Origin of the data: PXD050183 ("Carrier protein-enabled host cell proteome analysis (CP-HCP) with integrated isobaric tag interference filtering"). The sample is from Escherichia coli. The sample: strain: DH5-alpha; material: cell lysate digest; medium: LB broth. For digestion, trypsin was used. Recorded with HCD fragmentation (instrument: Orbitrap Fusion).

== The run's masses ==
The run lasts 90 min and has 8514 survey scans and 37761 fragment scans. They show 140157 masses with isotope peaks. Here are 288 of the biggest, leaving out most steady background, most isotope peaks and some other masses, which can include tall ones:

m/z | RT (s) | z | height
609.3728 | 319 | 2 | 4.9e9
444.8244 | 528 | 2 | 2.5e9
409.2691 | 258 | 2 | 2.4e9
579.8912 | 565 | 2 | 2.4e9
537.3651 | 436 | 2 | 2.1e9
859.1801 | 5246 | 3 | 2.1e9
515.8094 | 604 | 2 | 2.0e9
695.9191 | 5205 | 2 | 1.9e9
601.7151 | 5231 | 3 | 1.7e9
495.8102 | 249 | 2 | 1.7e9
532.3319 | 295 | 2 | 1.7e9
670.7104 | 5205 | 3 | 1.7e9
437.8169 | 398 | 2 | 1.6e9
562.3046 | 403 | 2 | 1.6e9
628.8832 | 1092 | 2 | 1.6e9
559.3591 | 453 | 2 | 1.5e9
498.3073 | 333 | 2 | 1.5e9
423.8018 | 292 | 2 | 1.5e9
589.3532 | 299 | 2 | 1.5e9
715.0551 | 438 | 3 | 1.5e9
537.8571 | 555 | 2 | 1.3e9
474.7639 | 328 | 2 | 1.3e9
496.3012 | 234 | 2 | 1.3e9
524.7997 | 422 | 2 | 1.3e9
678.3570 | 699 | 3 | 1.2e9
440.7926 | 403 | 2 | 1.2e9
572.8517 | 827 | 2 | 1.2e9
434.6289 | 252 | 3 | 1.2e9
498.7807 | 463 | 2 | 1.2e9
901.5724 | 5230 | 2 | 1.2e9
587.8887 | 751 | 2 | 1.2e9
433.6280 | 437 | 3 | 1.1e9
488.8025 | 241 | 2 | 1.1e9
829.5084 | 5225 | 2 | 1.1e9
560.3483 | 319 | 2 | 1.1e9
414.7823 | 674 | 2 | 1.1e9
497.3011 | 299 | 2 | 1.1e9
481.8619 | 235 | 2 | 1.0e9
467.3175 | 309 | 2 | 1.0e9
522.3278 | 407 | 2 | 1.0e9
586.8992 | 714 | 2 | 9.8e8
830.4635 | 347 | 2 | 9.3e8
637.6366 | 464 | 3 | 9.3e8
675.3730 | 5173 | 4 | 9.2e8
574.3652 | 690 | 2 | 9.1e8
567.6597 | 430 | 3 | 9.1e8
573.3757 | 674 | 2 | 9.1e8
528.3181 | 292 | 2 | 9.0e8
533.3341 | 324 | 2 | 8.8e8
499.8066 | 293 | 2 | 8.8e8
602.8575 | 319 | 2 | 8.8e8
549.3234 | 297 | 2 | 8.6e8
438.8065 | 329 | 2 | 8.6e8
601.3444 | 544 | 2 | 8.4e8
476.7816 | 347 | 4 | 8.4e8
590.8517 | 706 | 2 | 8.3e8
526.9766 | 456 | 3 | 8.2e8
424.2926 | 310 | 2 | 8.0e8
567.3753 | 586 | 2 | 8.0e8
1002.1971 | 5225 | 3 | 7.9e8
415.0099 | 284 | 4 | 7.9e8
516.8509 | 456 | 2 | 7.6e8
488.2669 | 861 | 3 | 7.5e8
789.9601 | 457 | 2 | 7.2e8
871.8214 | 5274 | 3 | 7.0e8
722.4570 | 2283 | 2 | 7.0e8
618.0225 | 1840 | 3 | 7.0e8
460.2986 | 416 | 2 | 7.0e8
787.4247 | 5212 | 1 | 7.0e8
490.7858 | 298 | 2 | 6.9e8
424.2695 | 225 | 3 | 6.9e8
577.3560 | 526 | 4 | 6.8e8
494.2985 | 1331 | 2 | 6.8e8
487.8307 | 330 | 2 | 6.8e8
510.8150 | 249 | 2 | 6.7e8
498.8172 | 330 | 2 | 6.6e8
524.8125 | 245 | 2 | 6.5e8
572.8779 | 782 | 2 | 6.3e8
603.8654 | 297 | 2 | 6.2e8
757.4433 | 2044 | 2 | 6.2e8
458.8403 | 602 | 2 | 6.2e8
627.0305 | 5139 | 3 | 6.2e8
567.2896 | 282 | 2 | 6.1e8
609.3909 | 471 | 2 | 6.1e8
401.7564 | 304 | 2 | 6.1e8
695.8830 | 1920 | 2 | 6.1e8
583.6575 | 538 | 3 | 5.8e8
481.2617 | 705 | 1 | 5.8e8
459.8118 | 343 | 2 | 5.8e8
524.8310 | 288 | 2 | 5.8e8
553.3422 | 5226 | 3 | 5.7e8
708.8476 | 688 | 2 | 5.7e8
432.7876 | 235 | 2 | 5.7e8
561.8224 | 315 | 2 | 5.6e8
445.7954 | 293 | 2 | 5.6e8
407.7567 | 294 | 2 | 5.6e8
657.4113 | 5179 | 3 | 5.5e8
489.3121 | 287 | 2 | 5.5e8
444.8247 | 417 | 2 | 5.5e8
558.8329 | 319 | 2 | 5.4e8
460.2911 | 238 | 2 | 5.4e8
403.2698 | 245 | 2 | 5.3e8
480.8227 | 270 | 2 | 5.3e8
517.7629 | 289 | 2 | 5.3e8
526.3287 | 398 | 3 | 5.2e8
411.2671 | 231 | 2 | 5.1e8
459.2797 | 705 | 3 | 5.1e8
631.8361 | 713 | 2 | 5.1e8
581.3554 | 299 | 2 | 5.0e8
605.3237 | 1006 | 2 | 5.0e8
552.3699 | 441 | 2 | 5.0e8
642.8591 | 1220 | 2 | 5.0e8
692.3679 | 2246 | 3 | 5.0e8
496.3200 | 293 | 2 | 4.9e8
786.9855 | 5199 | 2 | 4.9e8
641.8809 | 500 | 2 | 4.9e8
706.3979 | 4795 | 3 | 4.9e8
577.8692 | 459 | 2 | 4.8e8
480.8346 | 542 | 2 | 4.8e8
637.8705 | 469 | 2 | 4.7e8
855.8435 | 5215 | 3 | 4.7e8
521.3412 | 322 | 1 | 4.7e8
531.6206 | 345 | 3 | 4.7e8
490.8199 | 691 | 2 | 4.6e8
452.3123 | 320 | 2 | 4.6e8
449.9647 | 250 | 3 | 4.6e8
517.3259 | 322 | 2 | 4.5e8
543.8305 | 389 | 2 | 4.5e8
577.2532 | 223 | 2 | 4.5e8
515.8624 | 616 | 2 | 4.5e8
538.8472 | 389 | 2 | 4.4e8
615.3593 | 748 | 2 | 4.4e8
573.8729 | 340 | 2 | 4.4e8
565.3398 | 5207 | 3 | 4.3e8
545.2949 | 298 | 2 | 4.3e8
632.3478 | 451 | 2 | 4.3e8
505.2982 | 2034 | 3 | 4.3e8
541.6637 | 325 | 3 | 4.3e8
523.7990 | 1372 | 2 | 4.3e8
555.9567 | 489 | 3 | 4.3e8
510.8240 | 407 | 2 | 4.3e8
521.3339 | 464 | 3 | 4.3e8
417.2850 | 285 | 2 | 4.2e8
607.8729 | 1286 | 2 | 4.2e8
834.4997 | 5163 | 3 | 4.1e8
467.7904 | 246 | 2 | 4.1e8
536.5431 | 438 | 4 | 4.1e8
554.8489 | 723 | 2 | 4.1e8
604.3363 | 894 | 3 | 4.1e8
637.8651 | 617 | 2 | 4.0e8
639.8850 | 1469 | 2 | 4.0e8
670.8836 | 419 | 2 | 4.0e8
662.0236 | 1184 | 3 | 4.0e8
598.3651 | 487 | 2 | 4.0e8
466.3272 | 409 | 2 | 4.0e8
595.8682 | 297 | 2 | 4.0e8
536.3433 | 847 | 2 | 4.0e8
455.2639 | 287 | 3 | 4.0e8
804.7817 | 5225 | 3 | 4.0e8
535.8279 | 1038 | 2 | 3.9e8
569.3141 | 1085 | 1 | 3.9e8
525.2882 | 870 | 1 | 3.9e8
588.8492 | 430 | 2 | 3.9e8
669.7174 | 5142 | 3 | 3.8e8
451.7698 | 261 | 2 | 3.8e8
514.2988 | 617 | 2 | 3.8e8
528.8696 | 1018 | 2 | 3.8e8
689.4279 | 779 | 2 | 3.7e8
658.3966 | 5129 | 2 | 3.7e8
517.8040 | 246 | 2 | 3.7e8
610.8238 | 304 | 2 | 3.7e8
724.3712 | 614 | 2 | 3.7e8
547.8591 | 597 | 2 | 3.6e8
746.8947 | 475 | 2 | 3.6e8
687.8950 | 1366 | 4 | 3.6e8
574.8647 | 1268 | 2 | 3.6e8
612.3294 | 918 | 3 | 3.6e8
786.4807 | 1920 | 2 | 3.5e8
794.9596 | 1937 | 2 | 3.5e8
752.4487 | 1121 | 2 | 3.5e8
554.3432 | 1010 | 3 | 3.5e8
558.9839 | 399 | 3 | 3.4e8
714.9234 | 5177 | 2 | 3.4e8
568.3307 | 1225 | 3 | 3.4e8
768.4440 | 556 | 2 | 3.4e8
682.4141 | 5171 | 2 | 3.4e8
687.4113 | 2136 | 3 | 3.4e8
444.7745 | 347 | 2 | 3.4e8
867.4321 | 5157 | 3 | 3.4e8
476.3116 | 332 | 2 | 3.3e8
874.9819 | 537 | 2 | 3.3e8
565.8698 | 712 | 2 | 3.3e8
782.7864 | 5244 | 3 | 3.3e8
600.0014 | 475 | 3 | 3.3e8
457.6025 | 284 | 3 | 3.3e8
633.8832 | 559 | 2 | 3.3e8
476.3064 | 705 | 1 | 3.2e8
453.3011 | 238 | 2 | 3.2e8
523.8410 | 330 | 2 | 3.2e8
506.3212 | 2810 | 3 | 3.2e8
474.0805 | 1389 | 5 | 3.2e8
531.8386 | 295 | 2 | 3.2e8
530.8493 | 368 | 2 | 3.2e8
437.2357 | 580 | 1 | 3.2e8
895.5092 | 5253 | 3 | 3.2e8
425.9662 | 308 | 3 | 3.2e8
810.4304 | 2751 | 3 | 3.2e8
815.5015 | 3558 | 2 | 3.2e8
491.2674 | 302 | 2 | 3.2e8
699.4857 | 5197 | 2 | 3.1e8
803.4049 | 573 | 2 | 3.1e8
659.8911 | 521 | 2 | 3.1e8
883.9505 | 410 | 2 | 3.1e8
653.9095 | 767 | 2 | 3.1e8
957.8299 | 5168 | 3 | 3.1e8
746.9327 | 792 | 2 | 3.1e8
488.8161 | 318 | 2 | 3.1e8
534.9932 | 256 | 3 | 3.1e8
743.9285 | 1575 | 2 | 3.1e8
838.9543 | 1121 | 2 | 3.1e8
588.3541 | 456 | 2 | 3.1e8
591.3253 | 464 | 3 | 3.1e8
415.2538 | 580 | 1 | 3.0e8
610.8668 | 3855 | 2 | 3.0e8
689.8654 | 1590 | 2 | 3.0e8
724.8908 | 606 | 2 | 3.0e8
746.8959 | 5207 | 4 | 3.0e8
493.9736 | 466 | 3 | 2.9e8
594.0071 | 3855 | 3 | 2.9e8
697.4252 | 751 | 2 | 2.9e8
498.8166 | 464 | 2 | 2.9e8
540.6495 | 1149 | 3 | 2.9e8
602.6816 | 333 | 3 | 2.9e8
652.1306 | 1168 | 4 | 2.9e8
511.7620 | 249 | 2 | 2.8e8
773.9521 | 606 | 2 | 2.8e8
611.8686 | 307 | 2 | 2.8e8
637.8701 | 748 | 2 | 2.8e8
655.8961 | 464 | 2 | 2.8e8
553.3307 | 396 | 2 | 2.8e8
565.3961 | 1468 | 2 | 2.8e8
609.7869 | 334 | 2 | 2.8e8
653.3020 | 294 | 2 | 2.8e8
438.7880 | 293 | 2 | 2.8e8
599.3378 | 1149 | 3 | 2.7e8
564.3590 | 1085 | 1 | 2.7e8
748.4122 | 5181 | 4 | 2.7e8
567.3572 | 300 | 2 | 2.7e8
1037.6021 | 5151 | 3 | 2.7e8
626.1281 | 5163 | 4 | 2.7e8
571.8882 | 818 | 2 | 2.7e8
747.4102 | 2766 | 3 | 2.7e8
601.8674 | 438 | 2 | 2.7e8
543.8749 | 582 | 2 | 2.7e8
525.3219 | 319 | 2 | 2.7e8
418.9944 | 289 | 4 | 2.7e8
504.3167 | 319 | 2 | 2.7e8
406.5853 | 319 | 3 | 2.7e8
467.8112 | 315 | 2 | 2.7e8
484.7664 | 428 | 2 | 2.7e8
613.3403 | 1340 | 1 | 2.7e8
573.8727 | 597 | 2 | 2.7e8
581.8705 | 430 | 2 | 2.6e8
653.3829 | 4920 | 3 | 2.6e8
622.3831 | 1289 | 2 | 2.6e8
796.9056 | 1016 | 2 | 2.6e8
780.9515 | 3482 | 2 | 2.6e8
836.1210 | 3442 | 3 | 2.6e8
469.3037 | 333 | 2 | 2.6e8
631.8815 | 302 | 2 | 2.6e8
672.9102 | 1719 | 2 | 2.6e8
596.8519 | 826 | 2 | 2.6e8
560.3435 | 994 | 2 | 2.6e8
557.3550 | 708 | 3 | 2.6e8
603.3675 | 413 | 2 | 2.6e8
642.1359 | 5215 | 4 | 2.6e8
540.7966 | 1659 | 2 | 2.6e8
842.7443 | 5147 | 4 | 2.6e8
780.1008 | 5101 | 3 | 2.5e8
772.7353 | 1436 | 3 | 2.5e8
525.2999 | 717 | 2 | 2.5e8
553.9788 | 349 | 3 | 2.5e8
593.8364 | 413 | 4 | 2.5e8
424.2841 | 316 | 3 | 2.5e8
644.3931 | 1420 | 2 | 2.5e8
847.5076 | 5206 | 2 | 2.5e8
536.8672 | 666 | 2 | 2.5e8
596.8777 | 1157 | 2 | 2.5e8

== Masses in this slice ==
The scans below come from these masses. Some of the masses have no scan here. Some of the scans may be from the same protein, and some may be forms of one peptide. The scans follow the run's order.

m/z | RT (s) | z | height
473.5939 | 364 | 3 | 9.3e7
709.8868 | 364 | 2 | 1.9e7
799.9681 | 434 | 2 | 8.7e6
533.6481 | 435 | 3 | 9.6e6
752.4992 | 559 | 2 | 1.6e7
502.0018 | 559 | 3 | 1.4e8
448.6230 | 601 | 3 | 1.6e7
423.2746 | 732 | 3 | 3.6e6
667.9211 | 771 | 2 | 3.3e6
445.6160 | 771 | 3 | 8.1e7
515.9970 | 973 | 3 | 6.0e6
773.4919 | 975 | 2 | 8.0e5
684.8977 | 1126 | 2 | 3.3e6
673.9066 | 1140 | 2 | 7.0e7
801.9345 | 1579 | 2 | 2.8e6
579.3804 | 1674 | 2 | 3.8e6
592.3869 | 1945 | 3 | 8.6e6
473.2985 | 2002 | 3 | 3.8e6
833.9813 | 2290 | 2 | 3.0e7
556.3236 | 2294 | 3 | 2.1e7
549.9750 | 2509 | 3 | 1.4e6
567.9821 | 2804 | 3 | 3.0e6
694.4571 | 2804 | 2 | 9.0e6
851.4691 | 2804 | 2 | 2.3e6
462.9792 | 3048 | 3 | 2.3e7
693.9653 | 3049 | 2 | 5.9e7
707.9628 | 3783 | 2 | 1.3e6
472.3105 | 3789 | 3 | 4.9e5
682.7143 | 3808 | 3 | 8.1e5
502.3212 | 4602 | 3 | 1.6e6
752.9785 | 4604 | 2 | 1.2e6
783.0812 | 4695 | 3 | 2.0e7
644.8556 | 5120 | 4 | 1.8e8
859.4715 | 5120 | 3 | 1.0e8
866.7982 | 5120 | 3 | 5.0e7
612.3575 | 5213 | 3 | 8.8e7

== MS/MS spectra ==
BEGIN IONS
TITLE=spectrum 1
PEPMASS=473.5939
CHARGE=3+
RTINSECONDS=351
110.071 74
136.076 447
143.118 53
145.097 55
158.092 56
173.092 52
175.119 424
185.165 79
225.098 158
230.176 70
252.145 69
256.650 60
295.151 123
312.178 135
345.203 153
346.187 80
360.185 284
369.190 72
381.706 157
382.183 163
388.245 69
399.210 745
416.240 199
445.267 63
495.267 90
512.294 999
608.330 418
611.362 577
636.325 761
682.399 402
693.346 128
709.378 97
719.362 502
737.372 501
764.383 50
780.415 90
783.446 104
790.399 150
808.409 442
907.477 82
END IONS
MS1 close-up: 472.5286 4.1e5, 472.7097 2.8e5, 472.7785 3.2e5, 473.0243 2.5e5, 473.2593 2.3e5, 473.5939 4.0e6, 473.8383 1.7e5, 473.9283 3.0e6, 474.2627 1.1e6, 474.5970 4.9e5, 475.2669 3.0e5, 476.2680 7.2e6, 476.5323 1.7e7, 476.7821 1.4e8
Identified fragments: Imm-H 110.071, Imm-Y 136.076, int TA-CO 145.097, y1-NH3 158.092, int TA 173.092, y1 175.119, int SH 225.098, y4 2+ 256.650, y2-NH3 295.151, y2 312.178, y3-NH3 382.183, y3 399.210, y4-NH3 495.267, y4 512.294, y5 611.362, b4 636.325, y6 682.399, b5-H2O 719.362, b5 737.372, y7 783.446, b6-H2O 790.399, b6 808.409, b7 907.477
Shortlist:
#1 [+229.1629]-DAGYTAVISHR [99%]
From: Enolase (eno, P0A6Q1)

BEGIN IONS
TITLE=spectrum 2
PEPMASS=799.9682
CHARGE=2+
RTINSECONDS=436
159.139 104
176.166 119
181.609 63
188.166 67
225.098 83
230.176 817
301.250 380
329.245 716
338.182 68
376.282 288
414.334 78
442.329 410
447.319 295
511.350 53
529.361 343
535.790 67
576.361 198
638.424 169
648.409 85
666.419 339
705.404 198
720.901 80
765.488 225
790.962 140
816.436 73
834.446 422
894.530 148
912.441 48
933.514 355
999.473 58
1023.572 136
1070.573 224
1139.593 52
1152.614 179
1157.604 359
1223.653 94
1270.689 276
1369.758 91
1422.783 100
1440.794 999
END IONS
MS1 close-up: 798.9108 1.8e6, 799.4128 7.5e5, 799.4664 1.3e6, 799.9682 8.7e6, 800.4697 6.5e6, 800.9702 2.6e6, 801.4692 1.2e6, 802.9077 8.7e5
Identified fragments: int SH 225.098, a1 301.250, b1 329.245, int ISH 338.182, y1 376.282, a2 414.334, b2 442.329, y2 447.319, b3-H2O 511.350, b3 529.361, y7 2+ 535.790, y3 576.361, a4 638.424, b4-H2O 648.409, b4 666.419, y4 705.404, b5 765.488, precursor-H2O 2+ 790.962, y5-H2O 816.436, y5 834.446, b6 894.530, y6 933.514, b7 1023.572, y7 1070.573, y8-H2O 1139.593, b8 1152.614, y8 1157.604, b9 1223.653, y9 1270.689
Shortlist:
#1 [+229.1629]-VISHVEEEAK[+229.1629] [99%]
From: Universal stress protein F (uspF, P37903)

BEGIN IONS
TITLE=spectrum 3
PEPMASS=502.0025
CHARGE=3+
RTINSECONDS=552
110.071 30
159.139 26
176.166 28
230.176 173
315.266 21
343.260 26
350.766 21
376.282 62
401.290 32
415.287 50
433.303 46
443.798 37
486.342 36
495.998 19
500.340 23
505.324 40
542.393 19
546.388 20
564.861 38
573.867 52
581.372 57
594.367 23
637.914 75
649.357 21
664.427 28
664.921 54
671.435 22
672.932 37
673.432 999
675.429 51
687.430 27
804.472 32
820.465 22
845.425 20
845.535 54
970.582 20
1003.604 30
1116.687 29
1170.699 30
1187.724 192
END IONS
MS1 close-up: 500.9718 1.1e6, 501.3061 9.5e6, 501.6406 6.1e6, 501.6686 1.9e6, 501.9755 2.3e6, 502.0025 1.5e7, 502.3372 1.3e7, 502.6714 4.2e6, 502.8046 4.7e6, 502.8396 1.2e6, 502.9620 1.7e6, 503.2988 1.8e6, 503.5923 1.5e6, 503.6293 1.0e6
Identified fragments: a1 315.266, b1 343.260, b2 2+ 350.766, y1 376.282, b3 2+ 415.287, b4 2+ 443.798, precursor-H2O 3+ 495.998, b5 2+ 500.340, y2 505.324, b6 2+ 564.861, y6 2+ 581.372, y4 675.429, y5 804.472
Shortlist:
#1 [+229.1629]-LK[+229.1629]EGIEK[+229.1629] [99%]
From: Enolase (eno, P0A6Q1) (or a close relative)

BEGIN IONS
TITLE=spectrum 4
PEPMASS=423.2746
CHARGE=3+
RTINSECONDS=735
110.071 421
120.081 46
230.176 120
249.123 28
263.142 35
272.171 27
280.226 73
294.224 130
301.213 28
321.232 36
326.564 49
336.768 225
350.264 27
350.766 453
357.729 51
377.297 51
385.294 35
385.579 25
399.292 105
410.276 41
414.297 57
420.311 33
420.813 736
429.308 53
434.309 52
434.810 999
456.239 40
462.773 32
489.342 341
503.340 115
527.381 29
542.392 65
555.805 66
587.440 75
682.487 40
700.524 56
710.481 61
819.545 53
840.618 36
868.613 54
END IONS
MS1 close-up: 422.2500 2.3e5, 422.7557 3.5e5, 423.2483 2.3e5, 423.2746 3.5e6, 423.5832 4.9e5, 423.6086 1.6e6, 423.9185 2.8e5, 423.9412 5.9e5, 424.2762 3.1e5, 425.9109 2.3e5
Identified fragments: Imm-H 110.071, y2 263.142, b1 2+ 294.224, b2 2+ 350.766, b3 2+ 399.292, b4 2+ 434.810, b5 2+ 503.340, b1 587.440, b2 700.524, a4 840.618, b4 868.613
Shortlist:
#1 [+229.1629]-K[+229.1629]IPAHMI [80%]
From: Universal stress protein F (uspF, P37903), if the peptide is right

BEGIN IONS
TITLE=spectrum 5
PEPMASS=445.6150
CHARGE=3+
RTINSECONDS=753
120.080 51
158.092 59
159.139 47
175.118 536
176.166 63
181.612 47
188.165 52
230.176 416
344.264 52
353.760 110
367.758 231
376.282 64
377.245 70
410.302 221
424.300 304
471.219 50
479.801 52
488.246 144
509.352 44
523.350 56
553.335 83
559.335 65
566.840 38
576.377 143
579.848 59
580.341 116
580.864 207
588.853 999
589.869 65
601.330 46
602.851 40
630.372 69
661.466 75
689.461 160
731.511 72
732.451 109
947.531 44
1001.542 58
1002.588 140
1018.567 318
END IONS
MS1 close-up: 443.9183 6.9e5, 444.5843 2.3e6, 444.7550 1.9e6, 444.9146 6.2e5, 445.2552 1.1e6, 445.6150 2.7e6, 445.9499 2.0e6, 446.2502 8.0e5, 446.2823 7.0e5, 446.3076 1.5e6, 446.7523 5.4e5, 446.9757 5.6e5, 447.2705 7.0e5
Identified fragments: Imm-F 120.080, y1-NH3 158.092, y1 175.118, b2 2+ 367.758, b1 377.245, b3 2+ 424.300, y4-NH3 471.219, y6 2+ 479.801, y4 488.246, b5 2+ 523.350, b6 2+ 580.864, y5 601.330
Shortlist:
#1 [+229.1629]-FK[+229.1629]LPTDR [95%]
From: Universal stress protein F (uspF, P37903)

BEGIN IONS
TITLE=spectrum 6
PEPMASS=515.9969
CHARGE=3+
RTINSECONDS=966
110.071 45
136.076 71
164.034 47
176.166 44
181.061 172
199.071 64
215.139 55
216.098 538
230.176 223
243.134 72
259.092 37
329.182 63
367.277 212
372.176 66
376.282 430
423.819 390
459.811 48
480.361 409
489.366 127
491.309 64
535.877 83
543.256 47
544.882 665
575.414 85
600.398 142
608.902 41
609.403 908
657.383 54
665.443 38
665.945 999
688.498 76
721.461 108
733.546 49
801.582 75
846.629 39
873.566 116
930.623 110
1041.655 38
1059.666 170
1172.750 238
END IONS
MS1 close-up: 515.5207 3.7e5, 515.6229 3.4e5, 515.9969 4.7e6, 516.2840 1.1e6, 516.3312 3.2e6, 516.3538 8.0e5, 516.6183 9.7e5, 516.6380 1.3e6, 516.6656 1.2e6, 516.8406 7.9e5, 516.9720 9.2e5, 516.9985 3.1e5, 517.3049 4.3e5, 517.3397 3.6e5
Identified fragments: b2-NH3 199.071, b2 216.098, b3 329.182, y2 2+ 367.277, y1 376.282, y3 2+ 423.819, y4 2+ 480.361, y5-H2O 2+ 535.877, y5 2+ 544.882, y6-H2O 2+ 600.398, y6 2+ 609.403, y7 2+ 665.945, y8-NH3 2+ 721.461, y2 733.546, y3 846.629
Shortlist:
#1 SQLEEIIK[+229.1629]K[+229.1629] [99%]
From: Universal stress protein F (uspF, P37903)

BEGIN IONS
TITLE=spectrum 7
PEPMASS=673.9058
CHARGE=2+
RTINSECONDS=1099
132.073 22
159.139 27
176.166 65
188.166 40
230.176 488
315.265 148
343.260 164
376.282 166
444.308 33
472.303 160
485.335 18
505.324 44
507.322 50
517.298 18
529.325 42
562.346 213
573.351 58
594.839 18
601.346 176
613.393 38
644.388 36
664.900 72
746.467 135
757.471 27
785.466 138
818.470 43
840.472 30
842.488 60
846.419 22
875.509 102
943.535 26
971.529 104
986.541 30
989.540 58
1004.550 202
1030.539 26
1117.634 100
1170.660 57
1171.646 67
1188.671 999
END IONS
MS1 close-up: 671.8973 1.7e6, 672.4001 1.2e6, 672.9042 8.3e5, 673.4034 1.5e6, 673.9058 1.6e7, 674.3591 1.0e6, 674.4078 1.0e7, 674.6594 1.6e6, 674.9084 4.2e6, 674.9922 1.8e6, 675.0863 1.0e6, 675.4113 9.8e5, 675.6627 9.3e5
Identified fragments: a1 315.265, b1 343.260, y1 376.282, a2 444.308, b2 472.303, y2 505.324, y3 562.346, a3 573.351, b3 601.346, precursor-H2O 2+ 664.900, y5 746.467, a5 757.471, b5 785.466, b6 842.488, y6 875.509, a7 943.535, b7 971.529, y7-H2O 986.541, y7 1004.550
Shortlist:
#1 [+229.1629]-IEEALGEK[+229.1629] [98%]
From: Enolase (eno, P0A6Q1)

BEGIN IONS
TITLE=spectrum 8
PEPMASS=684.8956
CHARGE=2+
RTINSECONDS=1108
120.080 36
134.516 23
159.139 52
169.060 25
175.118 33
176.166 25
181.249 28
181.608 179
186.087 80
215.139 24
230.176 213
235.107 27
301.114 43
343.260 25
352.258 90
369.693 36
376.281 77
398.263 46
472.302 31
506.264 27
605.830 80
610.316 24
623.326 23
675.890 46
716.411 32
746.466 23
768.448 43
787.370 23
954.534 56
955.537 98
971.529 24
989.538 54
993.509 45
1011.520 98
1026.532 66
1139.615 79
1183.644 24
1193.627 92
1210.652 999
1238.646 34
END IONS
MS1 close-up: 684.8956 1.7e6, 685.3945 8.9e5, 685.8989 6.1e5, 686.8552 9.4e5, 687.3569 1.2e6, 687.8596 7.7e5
Identified fragments: b1 343.260, y1 376.281, b2 472.302, precursor-H2O 2+ 675.890, y5 768.448, b7 993.509, y7 1026.532
Shortlist:
#1 [+229.1629]-IEEALGEK[+229.1629] with a sodium ion in place of a proton (+21.982 Da) (unlocalised) [40%]
From: Enolase (eno, P0A6Q1), if the peptide is right

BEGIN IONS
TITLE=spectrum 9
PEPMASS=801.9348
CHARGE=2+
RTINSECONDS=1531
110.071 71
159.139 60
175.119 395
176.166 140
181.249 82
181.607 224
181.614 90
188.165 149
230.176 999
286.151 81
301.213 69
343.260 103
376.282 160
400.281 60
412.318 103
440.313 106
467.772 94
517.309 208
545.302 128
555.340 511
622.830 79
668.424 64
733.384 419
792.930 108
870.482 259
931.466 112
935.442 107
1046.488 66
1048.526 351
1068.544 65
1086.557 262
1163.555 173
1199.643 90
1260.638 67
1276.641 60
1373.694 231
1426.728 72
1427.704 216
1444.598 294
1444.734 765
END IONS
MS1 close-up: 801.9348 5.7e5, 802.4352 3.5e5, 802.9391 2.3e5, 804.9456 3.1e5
Identified fragments: y1 175.119, y2-NH3 286.151, a2 412.318, b2 440.313, y4 517.309, b3 555.340, b4 668.424, y6 733.384, precursor-H2O 2+ 792.930, b6 870.482, y8 935.442, y9 1048.526, b8-H2O 1068.544, b8 1086.557, y10 1163.555, b9 1199.643, y11 1276.641
Shortlist:
#1 [+229.1629]-PIDISDSELTQR [99%]
From: Universal stress protein F (uspF, P37903)

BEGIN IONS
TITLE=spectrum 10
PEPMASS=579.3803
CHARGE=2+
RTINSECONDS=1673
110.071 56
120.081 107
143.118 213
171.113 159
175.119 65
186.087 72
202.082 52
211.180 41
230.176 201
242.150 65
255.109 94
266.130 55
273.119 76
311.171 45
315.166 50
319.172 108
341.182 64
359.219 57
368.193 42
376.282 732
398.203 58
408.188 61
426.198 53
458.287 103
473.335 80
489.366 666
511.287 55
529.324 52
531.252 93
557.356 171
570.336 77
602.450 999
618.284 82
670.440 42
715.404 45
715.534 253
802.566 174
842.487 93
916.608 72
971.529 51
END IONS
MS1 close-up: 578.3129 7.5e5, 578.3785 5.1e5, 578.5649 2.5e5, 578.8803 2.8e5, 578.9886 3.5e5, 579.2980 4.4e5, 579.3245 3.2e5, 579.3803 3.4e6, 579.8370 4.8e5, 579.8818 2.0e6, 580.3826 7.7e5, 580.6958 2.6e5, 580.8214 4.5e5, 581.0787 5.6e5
Identified fragments: a2 143.118, b2 171.113, int AN 186.087, int NS 202.082, b3 242.150, int ANS-H2O 255.109, int ANS 273.119, int NSI 315.166, y1 376.282, b5-NH3 426.198, y2 489.366, y3 602.450, y4 715.534, y5 802.566, y6 916.608
Shortlist:
#1 GIANSILIK[+229.1629] [99%]
From: Enolase (eno, P0A6Q1)

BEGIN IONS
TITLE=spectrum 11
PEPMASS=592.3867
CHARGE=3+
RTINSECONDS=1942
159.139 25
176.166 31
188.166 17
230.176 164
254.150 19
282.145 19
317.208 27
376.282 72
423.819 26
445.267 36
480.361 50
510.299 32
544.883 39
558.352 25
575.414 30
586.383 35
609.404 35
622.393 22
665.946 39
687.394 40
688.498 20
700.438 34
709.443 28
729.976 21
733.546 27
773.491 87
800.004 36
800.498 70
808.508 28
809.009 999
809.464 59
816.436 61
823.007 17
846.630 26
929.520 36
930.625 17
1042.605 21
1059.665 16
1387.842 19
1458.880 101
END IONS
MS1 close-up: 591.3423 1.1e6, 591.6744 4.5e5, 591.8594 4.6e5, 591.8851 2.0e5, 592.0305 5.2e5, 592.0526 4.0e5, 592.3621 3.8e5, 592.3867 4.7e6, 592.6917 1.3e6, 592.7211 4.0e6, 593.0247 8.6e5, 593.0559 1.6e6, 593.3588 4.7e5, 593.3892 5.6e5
Compared with scan 6, the neutral mass is about 229.17 Da heavier. Shared peaks include that scan's y1, y2, y3, y3 2+, y4 2+, y5 2+, y6 2+ and y7 2+. Moved by the same mass: that scan's b2 to 445.267, b3 to 558.352.
Identified fragments: b1 317.208, y1 376.282, y3 2+ 423.819, b2 445.267, y4 2+ 480.361, y5 2+ 544.883, b3 558.352, precursor-H2O 3+ 586.383, y6 2+ 609.404, y7 2+ 665.946, b4 687.394, b8 2+ 700.438, y8 2+ 729.976, y2 733.546, b5 816.436, y3 846.630, b6 929.520, b7 1042.605
Shortlist:
#1 [+229.1629]-SQLEEIIK[+229.1629]K[+229.1629] [99%]
From: Universal stress protein F (uspF, P37903)

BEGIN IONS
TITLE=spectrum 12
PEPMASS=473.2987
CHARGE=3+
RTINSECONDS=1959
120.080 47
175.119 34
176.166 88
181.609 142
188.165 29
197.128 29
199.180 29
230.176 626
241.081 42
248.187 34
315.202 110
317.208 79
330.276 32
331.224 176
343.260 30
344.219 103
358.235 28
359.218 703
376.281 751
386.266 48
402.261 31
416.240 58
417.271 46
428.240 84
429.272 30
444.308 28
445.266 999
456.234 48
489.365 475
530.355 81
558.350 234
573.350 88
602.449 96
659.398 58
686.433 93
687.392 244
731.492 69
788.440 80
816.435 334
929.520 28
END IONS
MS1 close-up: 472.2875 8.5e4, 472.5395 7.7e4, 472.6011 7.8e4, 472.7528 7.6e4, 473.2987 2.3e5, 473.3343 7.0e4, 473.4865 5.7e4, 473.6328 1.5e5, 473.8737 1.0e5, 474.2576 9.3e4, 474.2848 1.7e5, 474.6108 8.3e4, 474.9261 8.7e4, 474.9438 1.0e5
Compared with scan 11, this peptide measures about 357.26 Da lighter. The peaks in common include that scan's b1, b2, b3, b4, b5, b6 and y1. Shifted by that mass: that scan's y3 to 489.365 (y2 here).
Identified fragments: b1 317.208, y1 376.281, a2 417.271, b2-NH3 428.240, b2 445.266, y2 489.365, a3 530.355, b3 558.350, y3 602.449, a4 659.398, b4 687.392, y4 731.492, a5 788.440, b5 816.435, b6 929.520
Shortlist:
#1 [+229.1629]-SQLEEIIK[+229.1629] [99%]
From: Universal stress protein F (uspF, P37903)

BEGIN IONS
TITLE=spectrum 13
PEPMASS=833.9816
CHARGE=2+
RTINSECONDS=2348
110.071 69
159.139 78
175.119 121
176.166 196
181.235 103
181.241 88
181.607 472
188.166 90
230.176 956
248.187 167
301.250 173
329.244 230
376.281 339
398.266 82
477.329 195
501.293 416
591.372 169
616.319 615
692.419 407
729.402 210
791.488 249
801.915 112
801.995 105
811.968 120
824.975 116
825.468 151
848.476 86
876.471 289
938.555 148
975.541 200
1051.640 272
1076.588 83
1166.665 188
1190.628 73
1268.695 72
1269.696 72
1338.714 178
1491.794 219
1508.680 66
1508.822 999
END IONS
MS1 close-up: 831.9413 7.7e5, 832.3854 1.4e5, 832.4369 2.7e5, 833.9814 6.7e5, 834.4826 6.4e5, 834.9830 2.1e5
Identified fragments: a1 301.250, b1 329.244, y1 376.281, y2 477.329, b3 501.293, y3 591.372, b4 616.319, y4 692.419, b5 729.402, y5 791.488, precursor-H2O 2+ 824.975, precursor-NH3 2+ 825.468, a6 848.476, b6 876.471, y6 938.555, b7 975.541, y7 1051.640, b8 1076.588, y8 1166.665, b9 1190.628, y10 1338.714
Shortlist:
#1 [+229.1629]-VGDDLFVTNTK[+229.1629] [99%]
From: Enolase (eno, P0A6Q1)

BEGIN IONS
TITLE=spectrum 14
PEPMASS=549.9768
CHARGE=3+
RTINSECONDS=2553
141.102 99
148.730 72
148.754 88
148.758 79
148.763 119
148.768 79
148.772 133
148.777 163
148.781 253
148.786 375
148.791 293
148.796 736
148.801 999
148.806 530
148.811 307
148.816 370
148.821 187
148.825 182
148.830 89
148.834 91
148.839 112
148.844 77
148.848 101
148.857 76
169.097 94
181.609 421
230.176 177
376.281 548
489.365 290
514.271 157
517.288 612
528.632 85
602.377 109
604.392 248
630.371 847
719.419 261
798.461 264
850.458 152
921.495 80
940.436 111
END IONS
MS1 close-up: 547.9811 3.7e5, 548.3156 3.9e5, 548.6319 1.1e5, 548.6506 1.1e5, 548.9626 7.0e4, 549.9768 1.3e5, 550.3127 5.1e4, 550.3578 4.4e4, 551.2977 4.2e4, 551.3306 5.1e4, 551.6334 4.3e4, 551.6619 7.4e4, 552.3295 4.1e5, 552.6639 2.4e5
Identified fragments: y1 376.281, y2 489.365, b3 517.288, a4 602.377, y3 604.392, b4 630.371, y4 719.419, b6 798.461, y5 850.458, y6 921.495
Shortlist:
#1 [+229.1629]-SAELPAMDDLK[+229.1629] [99%]
From: Universal stress protein F (uspF, P37903)

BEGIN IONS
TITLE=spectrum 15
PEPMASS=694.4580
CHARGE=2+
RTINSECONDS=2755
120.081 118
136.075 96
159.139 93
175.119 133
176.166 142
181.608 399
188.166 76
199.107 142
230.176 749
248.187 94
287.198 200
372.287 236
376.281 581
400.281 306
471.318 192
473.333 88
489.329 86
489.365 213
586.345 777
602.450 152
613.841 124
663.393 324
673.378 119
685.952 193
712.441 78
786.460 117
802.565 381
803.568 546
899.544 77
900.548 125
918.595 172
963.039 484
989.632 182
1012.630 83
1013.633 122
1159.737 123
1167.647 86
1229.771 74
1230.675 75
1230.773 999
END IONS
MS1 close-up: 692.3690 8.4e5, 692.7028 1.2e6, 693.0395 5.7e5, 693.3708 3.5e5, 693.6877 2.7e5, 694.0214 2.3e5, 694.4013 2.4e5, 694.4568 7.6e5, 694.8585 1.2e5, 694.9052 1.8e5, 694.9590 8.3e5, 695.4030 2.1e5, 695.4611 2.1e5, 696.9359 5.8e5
Compared with scan 10, this peptide measures about 230.16 Da heavier. Recurring here: scan 10's y1, y2, y3 and y5.
Identified fragments: b1 287.198, a2 372.287, y1 376.281, b2 400.281, b3 471.318, y2 489.365, b4 586.345, y3 602.450, b5 673.378, precursor-NH3 2+ 685.952, b6 786.460, y5 802.565, b7 899.544, b8 1012.630
Shortlist:
#1 [+229.1629]-GIAN[+0.9840]SILIK[+229.1629] [99%]
From: Enolase (eno, P0A6Q1)

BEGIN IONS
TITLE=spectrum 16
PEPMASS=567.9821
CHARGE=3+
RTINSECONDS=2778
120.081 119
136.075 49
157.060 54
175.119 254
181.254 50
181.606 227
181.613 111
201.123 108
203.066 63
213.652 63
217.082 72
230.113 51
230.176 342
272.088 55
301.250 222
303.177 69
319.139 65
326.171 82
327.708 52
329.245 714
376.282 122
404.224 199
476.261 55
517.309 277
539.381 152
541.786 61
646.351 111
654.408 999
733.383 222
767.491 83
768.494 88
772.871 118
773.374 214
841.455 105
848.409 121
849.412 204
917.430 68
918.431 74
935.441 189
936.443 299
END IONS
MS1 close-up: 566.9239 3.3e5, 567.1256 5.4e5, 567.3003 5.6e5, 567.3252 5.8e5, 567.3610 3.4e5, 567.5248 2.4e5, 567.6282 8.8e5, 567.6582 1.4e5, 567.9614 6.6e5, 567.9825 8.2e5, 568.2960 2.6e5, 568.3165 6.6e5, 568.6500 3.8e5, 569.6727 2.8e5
Compared with scan 9, the neutral mass is about 99.07 Da heavier. Recurring here: scan 9's y1, y4, y6 and y8. Moved by the same mass: that scan's b3 to 654.408 (b4 here), b4 to 767.491 (b5 here).
Identified fragments: y1 175.119, int IS 201.123, int SD 203.066, int SE 217.082, int TQ 230.113, y2 303.177, int PID 326.171, y3 404.224, y4 517.309, y5 646.351, b4 654.408, y6 733.383, b5 767.491, y7 848.409, y8-H2O 917.430, y8-H2O M+1 918.431, y8 935.441
Shortlist:
#1 [+229.1629]-VPIDISDSELTQR [99%]
From: Universal stress protein F (uspF, P37903)

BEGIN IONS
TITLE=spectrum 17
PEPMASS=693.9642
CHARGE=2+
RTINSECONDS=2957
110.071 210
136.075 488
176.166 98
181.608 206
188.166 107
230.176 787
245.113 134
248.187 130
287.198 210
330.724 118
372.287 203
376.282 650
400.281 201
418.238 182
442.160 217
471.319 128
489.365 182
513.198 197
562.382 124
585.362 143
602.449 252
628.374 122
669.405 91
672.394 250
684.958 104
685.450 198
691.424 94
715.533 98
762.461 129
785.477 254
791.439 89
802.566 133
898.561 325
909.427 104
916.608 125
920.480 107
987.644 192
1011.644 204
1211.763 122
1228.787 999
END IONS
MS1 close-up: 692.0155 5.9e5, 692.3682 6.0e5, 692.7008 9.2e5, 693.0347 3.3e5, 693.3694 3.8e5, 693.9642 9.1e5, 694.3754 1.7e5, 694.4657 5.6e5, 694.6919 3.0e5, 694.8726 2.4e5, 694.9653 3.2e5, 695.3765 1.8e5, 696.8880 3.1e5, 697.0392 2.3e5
Compared with scan 10, this peptide measures about 229.17 Da heavier. Shared peaks include that scan's y1, y2, y3, y4, y5 and y6. Moved by the same mass: scan 10's b2 to 400.281, b3 to 471.319.
Identified fragments: b1 287.198, a2 372.287, y1 376.282, b2 400.281, b3 471.319, y2 489.365, b4 585.362, y3 602.449, b5 672.394, precursor-H2O 2+ 684.958, precursor-NH3 2+ 685.450, y4 715.533, b6 785.477, y5 802.566, b7 898.561, y6 916.608, y7 987.644, b8 1011.644
Shortlist:
#1 [+229.1629]-GIANSILIK[+229.1629] [99%]
From: Enolase (eno, P0A6Q1)

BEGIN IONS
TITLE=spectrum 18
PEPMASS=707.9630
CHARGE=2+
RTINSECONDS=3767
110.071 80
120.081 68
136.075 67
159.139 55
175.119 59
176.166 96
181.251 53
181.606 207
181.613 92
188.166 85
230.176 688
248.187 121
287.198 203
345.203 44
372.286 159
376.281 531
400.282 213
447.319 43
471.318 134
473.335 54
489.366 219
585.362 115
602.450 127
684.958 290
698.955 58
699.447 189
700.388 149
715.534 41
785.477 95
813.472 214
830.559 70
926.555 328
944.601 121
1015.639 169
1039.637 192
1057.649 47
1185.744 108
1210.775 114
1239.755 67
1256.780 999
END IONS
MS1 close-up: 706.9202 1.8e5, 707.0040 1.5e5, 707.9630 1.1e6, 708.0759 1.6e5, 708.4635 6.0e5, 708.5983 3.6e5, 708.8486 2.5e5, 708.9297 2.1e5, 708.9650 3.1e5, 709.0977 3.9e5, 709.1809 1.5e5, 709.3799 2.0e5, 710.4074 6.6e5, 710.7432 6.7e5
Relative to scan 17, the neutral mass is about 28.00 Da heavier. Recurring here: that scan's b1, b2, b3, b4, y1, y2, y3 and y4. Moved by the same mass: scan 17's b5 to 700.388, b6 to 813.472, b7 to 926.555, b8 to 1039.637, y5 to 830.559.
Identified fragments: b1 287.198, a2 372.286, y1 376.281, b2 400.282, b3 471.318, y2 489.366, b4 585.362, y3 602.450, precursor-H2O 2+ 698.955, precursor-NH3 2+ 699.447, b5 700.388, y4 715.534, a6 785.477, b6 813.472, y5 830.559, b7 926.555, y6 944.601, y7 1015.639, b8 1039.637
Shortlist:
#1 [+229.1629]-GIANS[+27.9949]ILIK[+229.1629] [90%]
From: Enolase (eno, P0A6Q1)

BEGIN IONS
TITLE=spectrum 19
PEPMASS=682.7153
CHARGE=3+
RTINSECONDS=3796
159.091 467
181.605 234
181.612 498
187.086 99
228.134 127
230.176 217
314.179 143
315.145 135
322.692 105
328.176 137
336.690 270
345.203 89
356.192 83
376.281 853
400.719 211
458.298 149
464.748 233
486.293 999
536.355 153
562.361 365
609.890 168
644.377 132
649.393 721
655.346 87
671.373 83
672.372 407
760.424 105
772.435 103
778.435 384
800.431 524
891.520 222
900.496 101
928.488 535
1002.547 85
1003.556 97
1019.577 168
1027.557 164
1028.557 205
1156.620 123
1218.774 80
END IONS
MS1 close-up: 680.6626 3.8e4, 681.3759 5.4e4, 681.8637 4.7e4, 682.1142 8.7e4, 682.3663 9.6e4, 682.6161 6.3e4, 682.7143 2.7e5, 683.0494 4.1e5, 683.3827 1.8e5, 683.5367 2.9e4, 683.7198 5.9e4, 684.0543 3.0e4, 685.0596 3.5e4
Identified fragments: Imm-W 159.091, int QV 228.134, int QW 315.145, int QQV 356.192, y1 376.281, a3 458.298, b3 486.293, y2 562.361, a4 644.377, y3 649.393, b4-NH3 655.346, b4 672.372, y4-H2O 760.424, a5 772.435, y4 778.435, b5 800.431, y5 891.520, a6 900.496, b6 928.488, y6-NH3 1002.547, y6-NH3 M+1 1003.556, y6 1019.577, b7 1027.557, b7 M+1 1028.557
Shortlist:
#1 [+229.1629]-AGQWQQVQLESWK[+229.1629] [99%]
From: Ribosome maturation factor RimM (rimM, P0A7X8)

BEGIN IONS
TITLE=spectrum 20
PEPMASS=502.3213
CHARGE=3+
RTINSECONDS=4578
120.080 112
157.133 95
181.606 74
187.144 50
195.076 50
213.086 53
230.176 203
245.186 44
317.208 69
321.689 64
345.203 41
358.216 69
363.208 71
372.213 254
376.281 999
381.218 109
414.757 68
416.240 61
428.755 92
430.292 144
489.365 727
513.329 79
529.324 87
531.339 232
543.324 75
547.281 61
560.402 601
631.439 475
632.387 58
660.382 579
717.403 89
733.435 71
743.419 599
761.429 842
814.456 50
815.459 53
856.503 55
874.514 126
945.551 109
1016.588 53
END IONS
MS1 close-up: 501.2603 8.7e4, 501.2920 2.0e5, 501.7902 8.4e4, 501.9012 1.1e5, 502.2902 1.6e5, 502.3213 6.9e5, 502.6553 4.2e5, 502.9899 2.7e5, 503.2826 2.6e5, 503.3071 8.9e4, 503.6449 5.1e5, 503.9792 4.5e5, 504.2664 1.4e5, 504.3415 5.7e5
Identified fragments: y2 2+ 245.186, b1 317.208, y1 376.281, b2 430.292, y2 489.365, b3-H2O 513.329, y8-H2O 2+ 529.324, b3 531.339, y3 560.402, y4 631.439, a4 632.387, b4 660.382, a5 733.435, b5-H2O 743.419, b5 761.429, b6-H2O 856.503, b6 874.514, b7 945.551, b8 1016.588
Shortlist:
#1 [+229.1629]-SLTETLAAIK[+229.1629] [99%]
From: Enolase (eno, P0A6Q1)

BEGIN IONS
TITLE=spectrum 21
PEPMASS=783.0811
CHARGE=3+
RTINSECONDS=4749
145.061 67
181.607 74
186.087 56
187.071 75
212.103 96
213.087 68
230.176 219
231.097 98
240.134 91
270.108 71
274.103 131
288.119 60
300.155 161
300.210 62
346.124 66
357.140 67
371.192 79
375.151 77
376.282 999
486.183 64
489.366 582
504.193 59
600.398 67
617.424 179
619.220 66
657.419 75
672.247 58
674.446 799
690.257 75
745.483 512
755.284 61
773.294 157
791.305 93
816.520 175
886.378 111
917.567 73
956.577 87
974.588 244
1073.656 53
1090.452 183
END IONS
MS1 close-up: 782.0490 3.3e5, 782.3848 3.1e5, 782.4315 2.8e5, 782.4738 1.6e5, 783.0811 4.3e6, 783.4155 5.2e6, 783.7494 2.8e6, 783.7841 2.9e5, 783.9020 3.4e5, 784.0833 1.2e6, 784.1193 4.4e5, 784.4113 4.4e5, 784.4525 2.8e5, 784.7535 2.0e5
Identified fragments: b2 145.061, int GQ 186.087, int GE 187.071, int ET-H2O 213.087, int ET 231.097, int GET-H2O 270.108, b3 274.103, int GET 288.119, int IAD 300.155, int TED 346.124, b4-H2O 357.140, int ADLA 371.192, b4 375.151, y1 376.282, b5-H2O 486.183, y2 489.366, b5 504.193, y3-NH3 600.398, y3 617.424, b6 619.220, y4-NH3 657.419, b7-H2O 672.247, y4 674.446, b7 690.257, y5 745.483, b8-H2O 773.294, b8 791.305, y6 816.520, b9-H2O 886.378, y7 917.567, y8-H2O 956.577, y8 974.588, y9 1073.656, b11 1090.452
Shortlist:
#1 SGETEDATIADLAVGTAAGQIK[+229.1629] [99%]
From: Enolase (eno, P0A6Q1)

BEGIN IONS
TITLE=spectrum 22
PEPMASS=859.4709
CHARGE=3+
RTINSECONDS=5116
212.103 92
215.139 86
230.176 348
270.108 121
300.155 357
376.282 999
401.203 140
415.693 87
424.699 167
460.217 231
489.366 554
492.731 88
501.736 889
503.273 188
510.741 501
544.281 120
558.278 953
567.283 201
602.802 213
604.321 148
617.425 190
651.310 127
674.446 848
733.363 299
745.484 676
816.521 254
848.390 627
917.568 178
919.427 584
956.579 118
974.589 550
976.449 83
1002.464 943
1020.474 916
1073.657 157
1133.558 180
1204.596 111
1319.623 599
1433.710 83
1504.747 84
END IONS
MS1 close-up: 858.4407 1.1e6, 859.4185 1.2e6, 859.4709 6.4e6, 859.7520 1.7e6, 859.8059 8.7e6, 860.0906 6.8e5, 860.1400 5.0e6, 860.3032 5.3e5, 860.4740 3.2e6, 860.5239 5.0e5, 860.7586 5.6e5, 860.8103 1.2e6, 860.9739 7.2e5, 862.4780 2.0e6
Against scan 21, the neutral mass is about 229.17 Da heavier. The peaks in common include that scan's y2, y3, y4, y5, y6, y7, y8 and y9. Moved by the same mass: scan 21's b3 to 503.273, b4 to 604.321, b5 to 733.363, b6 to 848.390, b7 to 919.427.
Identified fragments: int TI 215.139, int IAD 300.155, y1 376.282, int DATI 401.203, y2 489.366, b3 503.273, b4 604.321, y3 617.425, y4 674.446, b5 733.363, y5 745.484, y6 816.521, b6 848.390, y7 917.568, b7 919.427, y8-H2O 956.579, y8 974.589, b8-H2O 1002.464, b8 1020.474, y9 1073.657, b9 1133.558, b10 1204.596, b11 1319.623
Shortlist:
#1 [+229.1629]-SGETEDATIADLAVGTAAGQIK[+229.1629] [99%]
From: Enolase (eno, P0A6Q1)

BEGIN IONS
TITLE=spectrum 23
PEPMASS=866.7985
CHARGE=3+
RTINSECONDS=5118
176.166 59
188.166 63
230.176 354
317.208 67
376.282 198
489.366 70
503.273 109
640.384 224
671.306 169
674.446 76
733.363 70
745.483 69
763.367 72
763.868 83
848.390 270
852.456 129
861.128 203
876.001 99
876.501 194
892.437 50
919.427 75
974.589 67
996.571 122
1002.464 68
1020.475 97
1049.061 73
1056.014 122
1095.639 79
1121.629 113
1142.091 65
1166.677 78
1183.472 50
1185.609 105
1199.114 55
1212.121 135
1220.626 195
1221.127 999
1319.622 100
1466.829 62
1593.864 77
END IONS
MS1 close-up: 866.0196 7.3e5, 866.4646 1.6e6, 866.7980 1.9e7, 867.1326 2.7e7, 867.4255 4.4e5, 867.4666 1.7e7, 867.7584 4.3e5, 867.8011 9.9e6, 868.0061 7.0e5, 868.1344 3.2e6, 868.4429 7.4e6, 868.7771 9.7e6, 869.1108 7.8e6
Identified fragments: nothing assigned
Shortlist: not identified

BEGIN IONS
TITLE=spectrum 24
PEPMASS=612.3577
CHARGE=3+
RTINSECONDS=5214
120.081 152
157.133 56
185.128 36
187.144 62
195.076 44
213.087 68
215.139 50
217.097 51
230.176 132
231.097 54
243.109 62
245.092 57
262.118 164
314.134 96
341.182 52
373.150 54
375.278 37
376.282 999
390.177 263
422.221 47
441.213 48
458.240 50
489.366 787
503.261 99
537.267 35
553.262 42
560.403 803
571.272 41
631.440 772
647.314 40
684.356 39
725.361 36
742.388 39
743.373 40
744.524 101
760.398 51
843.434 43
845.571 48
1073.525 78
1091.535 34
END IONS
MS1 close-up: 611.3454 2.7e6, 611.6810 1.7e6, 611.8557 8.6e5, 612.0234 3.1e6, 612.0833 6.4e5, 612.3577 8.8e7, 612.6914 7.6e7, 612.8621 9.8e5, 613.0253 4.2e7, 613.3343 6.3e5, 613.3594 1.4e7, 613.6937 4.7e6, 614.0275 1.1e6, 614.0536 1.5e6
Relative to scan 20, this peptide measures about 330.11 Da heavier. Recurring here: scan 20's y1, y2, y3 and y4. Shifted by that mass: that scan's b1 to 647.314 (b6 here), b2 to 760.398 (b7 here), b5 to 1091.535 (b10 here).
Identified fragments: Imm-F 120.081, int LA-CO 157.133, int LA 185.128, int LT-CO 187.144, int TE-H2O 213.087, int LT 215.139, int TE 231.097, int NQ 243.109, b2-NH3 245.092, b2 262.118, b3-NH3 373.150, y1 376.282, b3 390.177, y2 489.366, b4 503.261, y3 560.403, y4 631.440, b6 647.314, b7-H2O 742.388, b7-NH3 743.373, y5 744.524, b7 760.398, b8-H2O 843.434, y6 845.571, b10-H2O 1073.525, b10 1091.535
Shortlist:
#1 FNQIGSLTETLAAIK[+229.1629] [99%]
From: Enolase (eno, P0A6Q1)

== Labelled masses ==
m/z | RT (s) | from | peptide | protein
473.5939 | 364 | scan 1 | [+229.1629]-DAGYTAVISHR | eno
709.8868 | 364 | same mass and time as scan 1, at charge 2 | [+229.1629]-DAGYTAVISHR | eno
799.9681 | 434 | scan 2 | [+229.1629]-VISHVEEEAK[+229.1629] | uspF
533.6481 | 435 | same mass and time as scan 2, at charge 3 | [+229.1629]-VISHVEEEAK[+229.1629] | uspF
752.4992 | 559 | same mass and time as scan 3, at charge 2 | [+229.1629]-LK[+229.1629]EGIEK[+229.1629] | eno (or a close relative)
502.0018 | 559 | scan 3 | [+229.1629]-LK[+229.1629]EGIEK[+229.1629] | eno (or a close relative)
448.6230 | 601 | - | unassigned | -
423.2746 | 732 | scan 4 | [+229.1629]-K[+229.1629]IPAHMI (uncertain) | uspF, if the peptide is right
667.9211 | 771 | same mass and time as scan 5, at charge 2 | [+229.1629]-FK[+229.1629]LPTDR | uspF
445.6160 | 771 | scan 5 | [+229.1629]-FK[+229.1629]LPTDR | uspF
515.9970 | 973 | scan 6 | SQLEEIIK[+229.1629]K[+229.1629] | uspF
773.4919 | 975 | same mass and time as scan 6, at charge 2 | SQLEEIIK[+229.1629]K[+229.1629] | uspF
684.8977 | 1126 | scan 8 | [+229.1629]-IEEALGEK[+229.1629] + a sodium ion in place of a proton (+21.982 Da) (site open) (only a guess) | eno, if the peptide is right
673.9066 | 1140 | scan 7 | [+229.1629]-IEEALGEK[+229.1629] | eno
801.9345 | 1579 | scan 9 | [+229.1629]-PIDISDSELTQR | uspF
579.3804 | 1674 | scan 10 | GIANSILIK[+229.1629] | eno
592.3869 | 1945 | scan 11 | [+229.1629]-SQLEEIIK[+229.1629]K[+229.1629] | uspF
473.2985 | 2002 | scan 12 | [+229.1629]-SQLEEIIK[+229.1629] | uspF
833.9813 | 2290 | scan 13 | [+229.1629]-VGDDLFVTNTK[+229.1629] | eno
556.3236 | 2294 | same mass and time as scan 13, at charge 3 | [+229.1629]-VGDDLFVTNTK[+229.1629] | eno
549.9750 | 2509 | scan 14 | [+229.1629]-SAELPAMDDLK[+229.1629] | uspF
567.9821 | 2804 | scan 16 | [+229.1629]-VPIDISDSELTQR | uspF
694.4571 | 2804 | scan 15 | [+229.1629]-GIAN[+0.9840]SILIK[+229.1629] | eno
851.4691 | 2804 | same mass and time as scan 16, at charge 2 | [+229.1629]-VPIDISDSELTQR | uspF
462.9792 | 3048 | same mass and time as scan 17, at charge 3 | [+229.1629]-GIANSILIK[+229.1629] | eno
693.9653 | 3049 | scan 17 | [+229.1629]-GIANSILIK[+229.1629] | eno
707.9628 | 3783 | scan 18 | [+229.1629]-GIANS[+27.9949]ILIK[+229.1629] | eno
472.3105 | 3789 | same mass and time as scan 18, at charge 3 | [+229.1629]-GIANS[+27.9949]ILIK[+229.1629] | eno
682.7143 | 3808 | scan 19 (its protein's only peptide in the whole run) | [+229.1629]-AGQWQQVQLESWK[+229.1629] | rimM (rests on one peptide)
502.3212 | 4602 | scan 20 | [+229.1629]-SLTETLAAIK[+229.1629] | eno
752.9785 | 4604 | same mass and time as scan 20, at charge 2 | [+229.1629]-SLTETLAAIK[+229.1629] | eno
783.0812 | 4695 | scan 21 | SGETEDATIADLAVGTAAGQIK[+229.1629] | eno
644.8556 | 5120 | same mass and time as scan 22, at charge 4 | [+229.1629]-SGETEDATIADLAVGTAAGQIK[+229.1629] | eno
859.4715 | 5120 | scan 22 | [+229.1629]-SGETEDATIADLAVGTAAGQIK[+229.1629] | eno
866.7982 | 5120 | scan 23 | unassigned | -
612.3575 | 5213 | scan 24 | FNQIGSLTETLAAIK[+229.1629] | eno

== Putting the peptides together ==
- Scans 1, 3, 7, 10, 13, 15, 17, 18, 20, 21, 22 and 24: 8 peptides of Enolase (eno, P0A6Q1). These scans cover residues 315-325, 327-357, 361-393 and 412-419 of its 432 residues. 1 of the peptides could also come from a close relative. Scan 8 may belong here too.
- Scans 2, 5, 6, 9, 11, 12, 14 and 16: 7 peptides of Universal stress protein F (uspF, P37903). These scans cover residues 7-29, 55-65 and 70-85 of its 144 residues. Scan 4 may belong here too.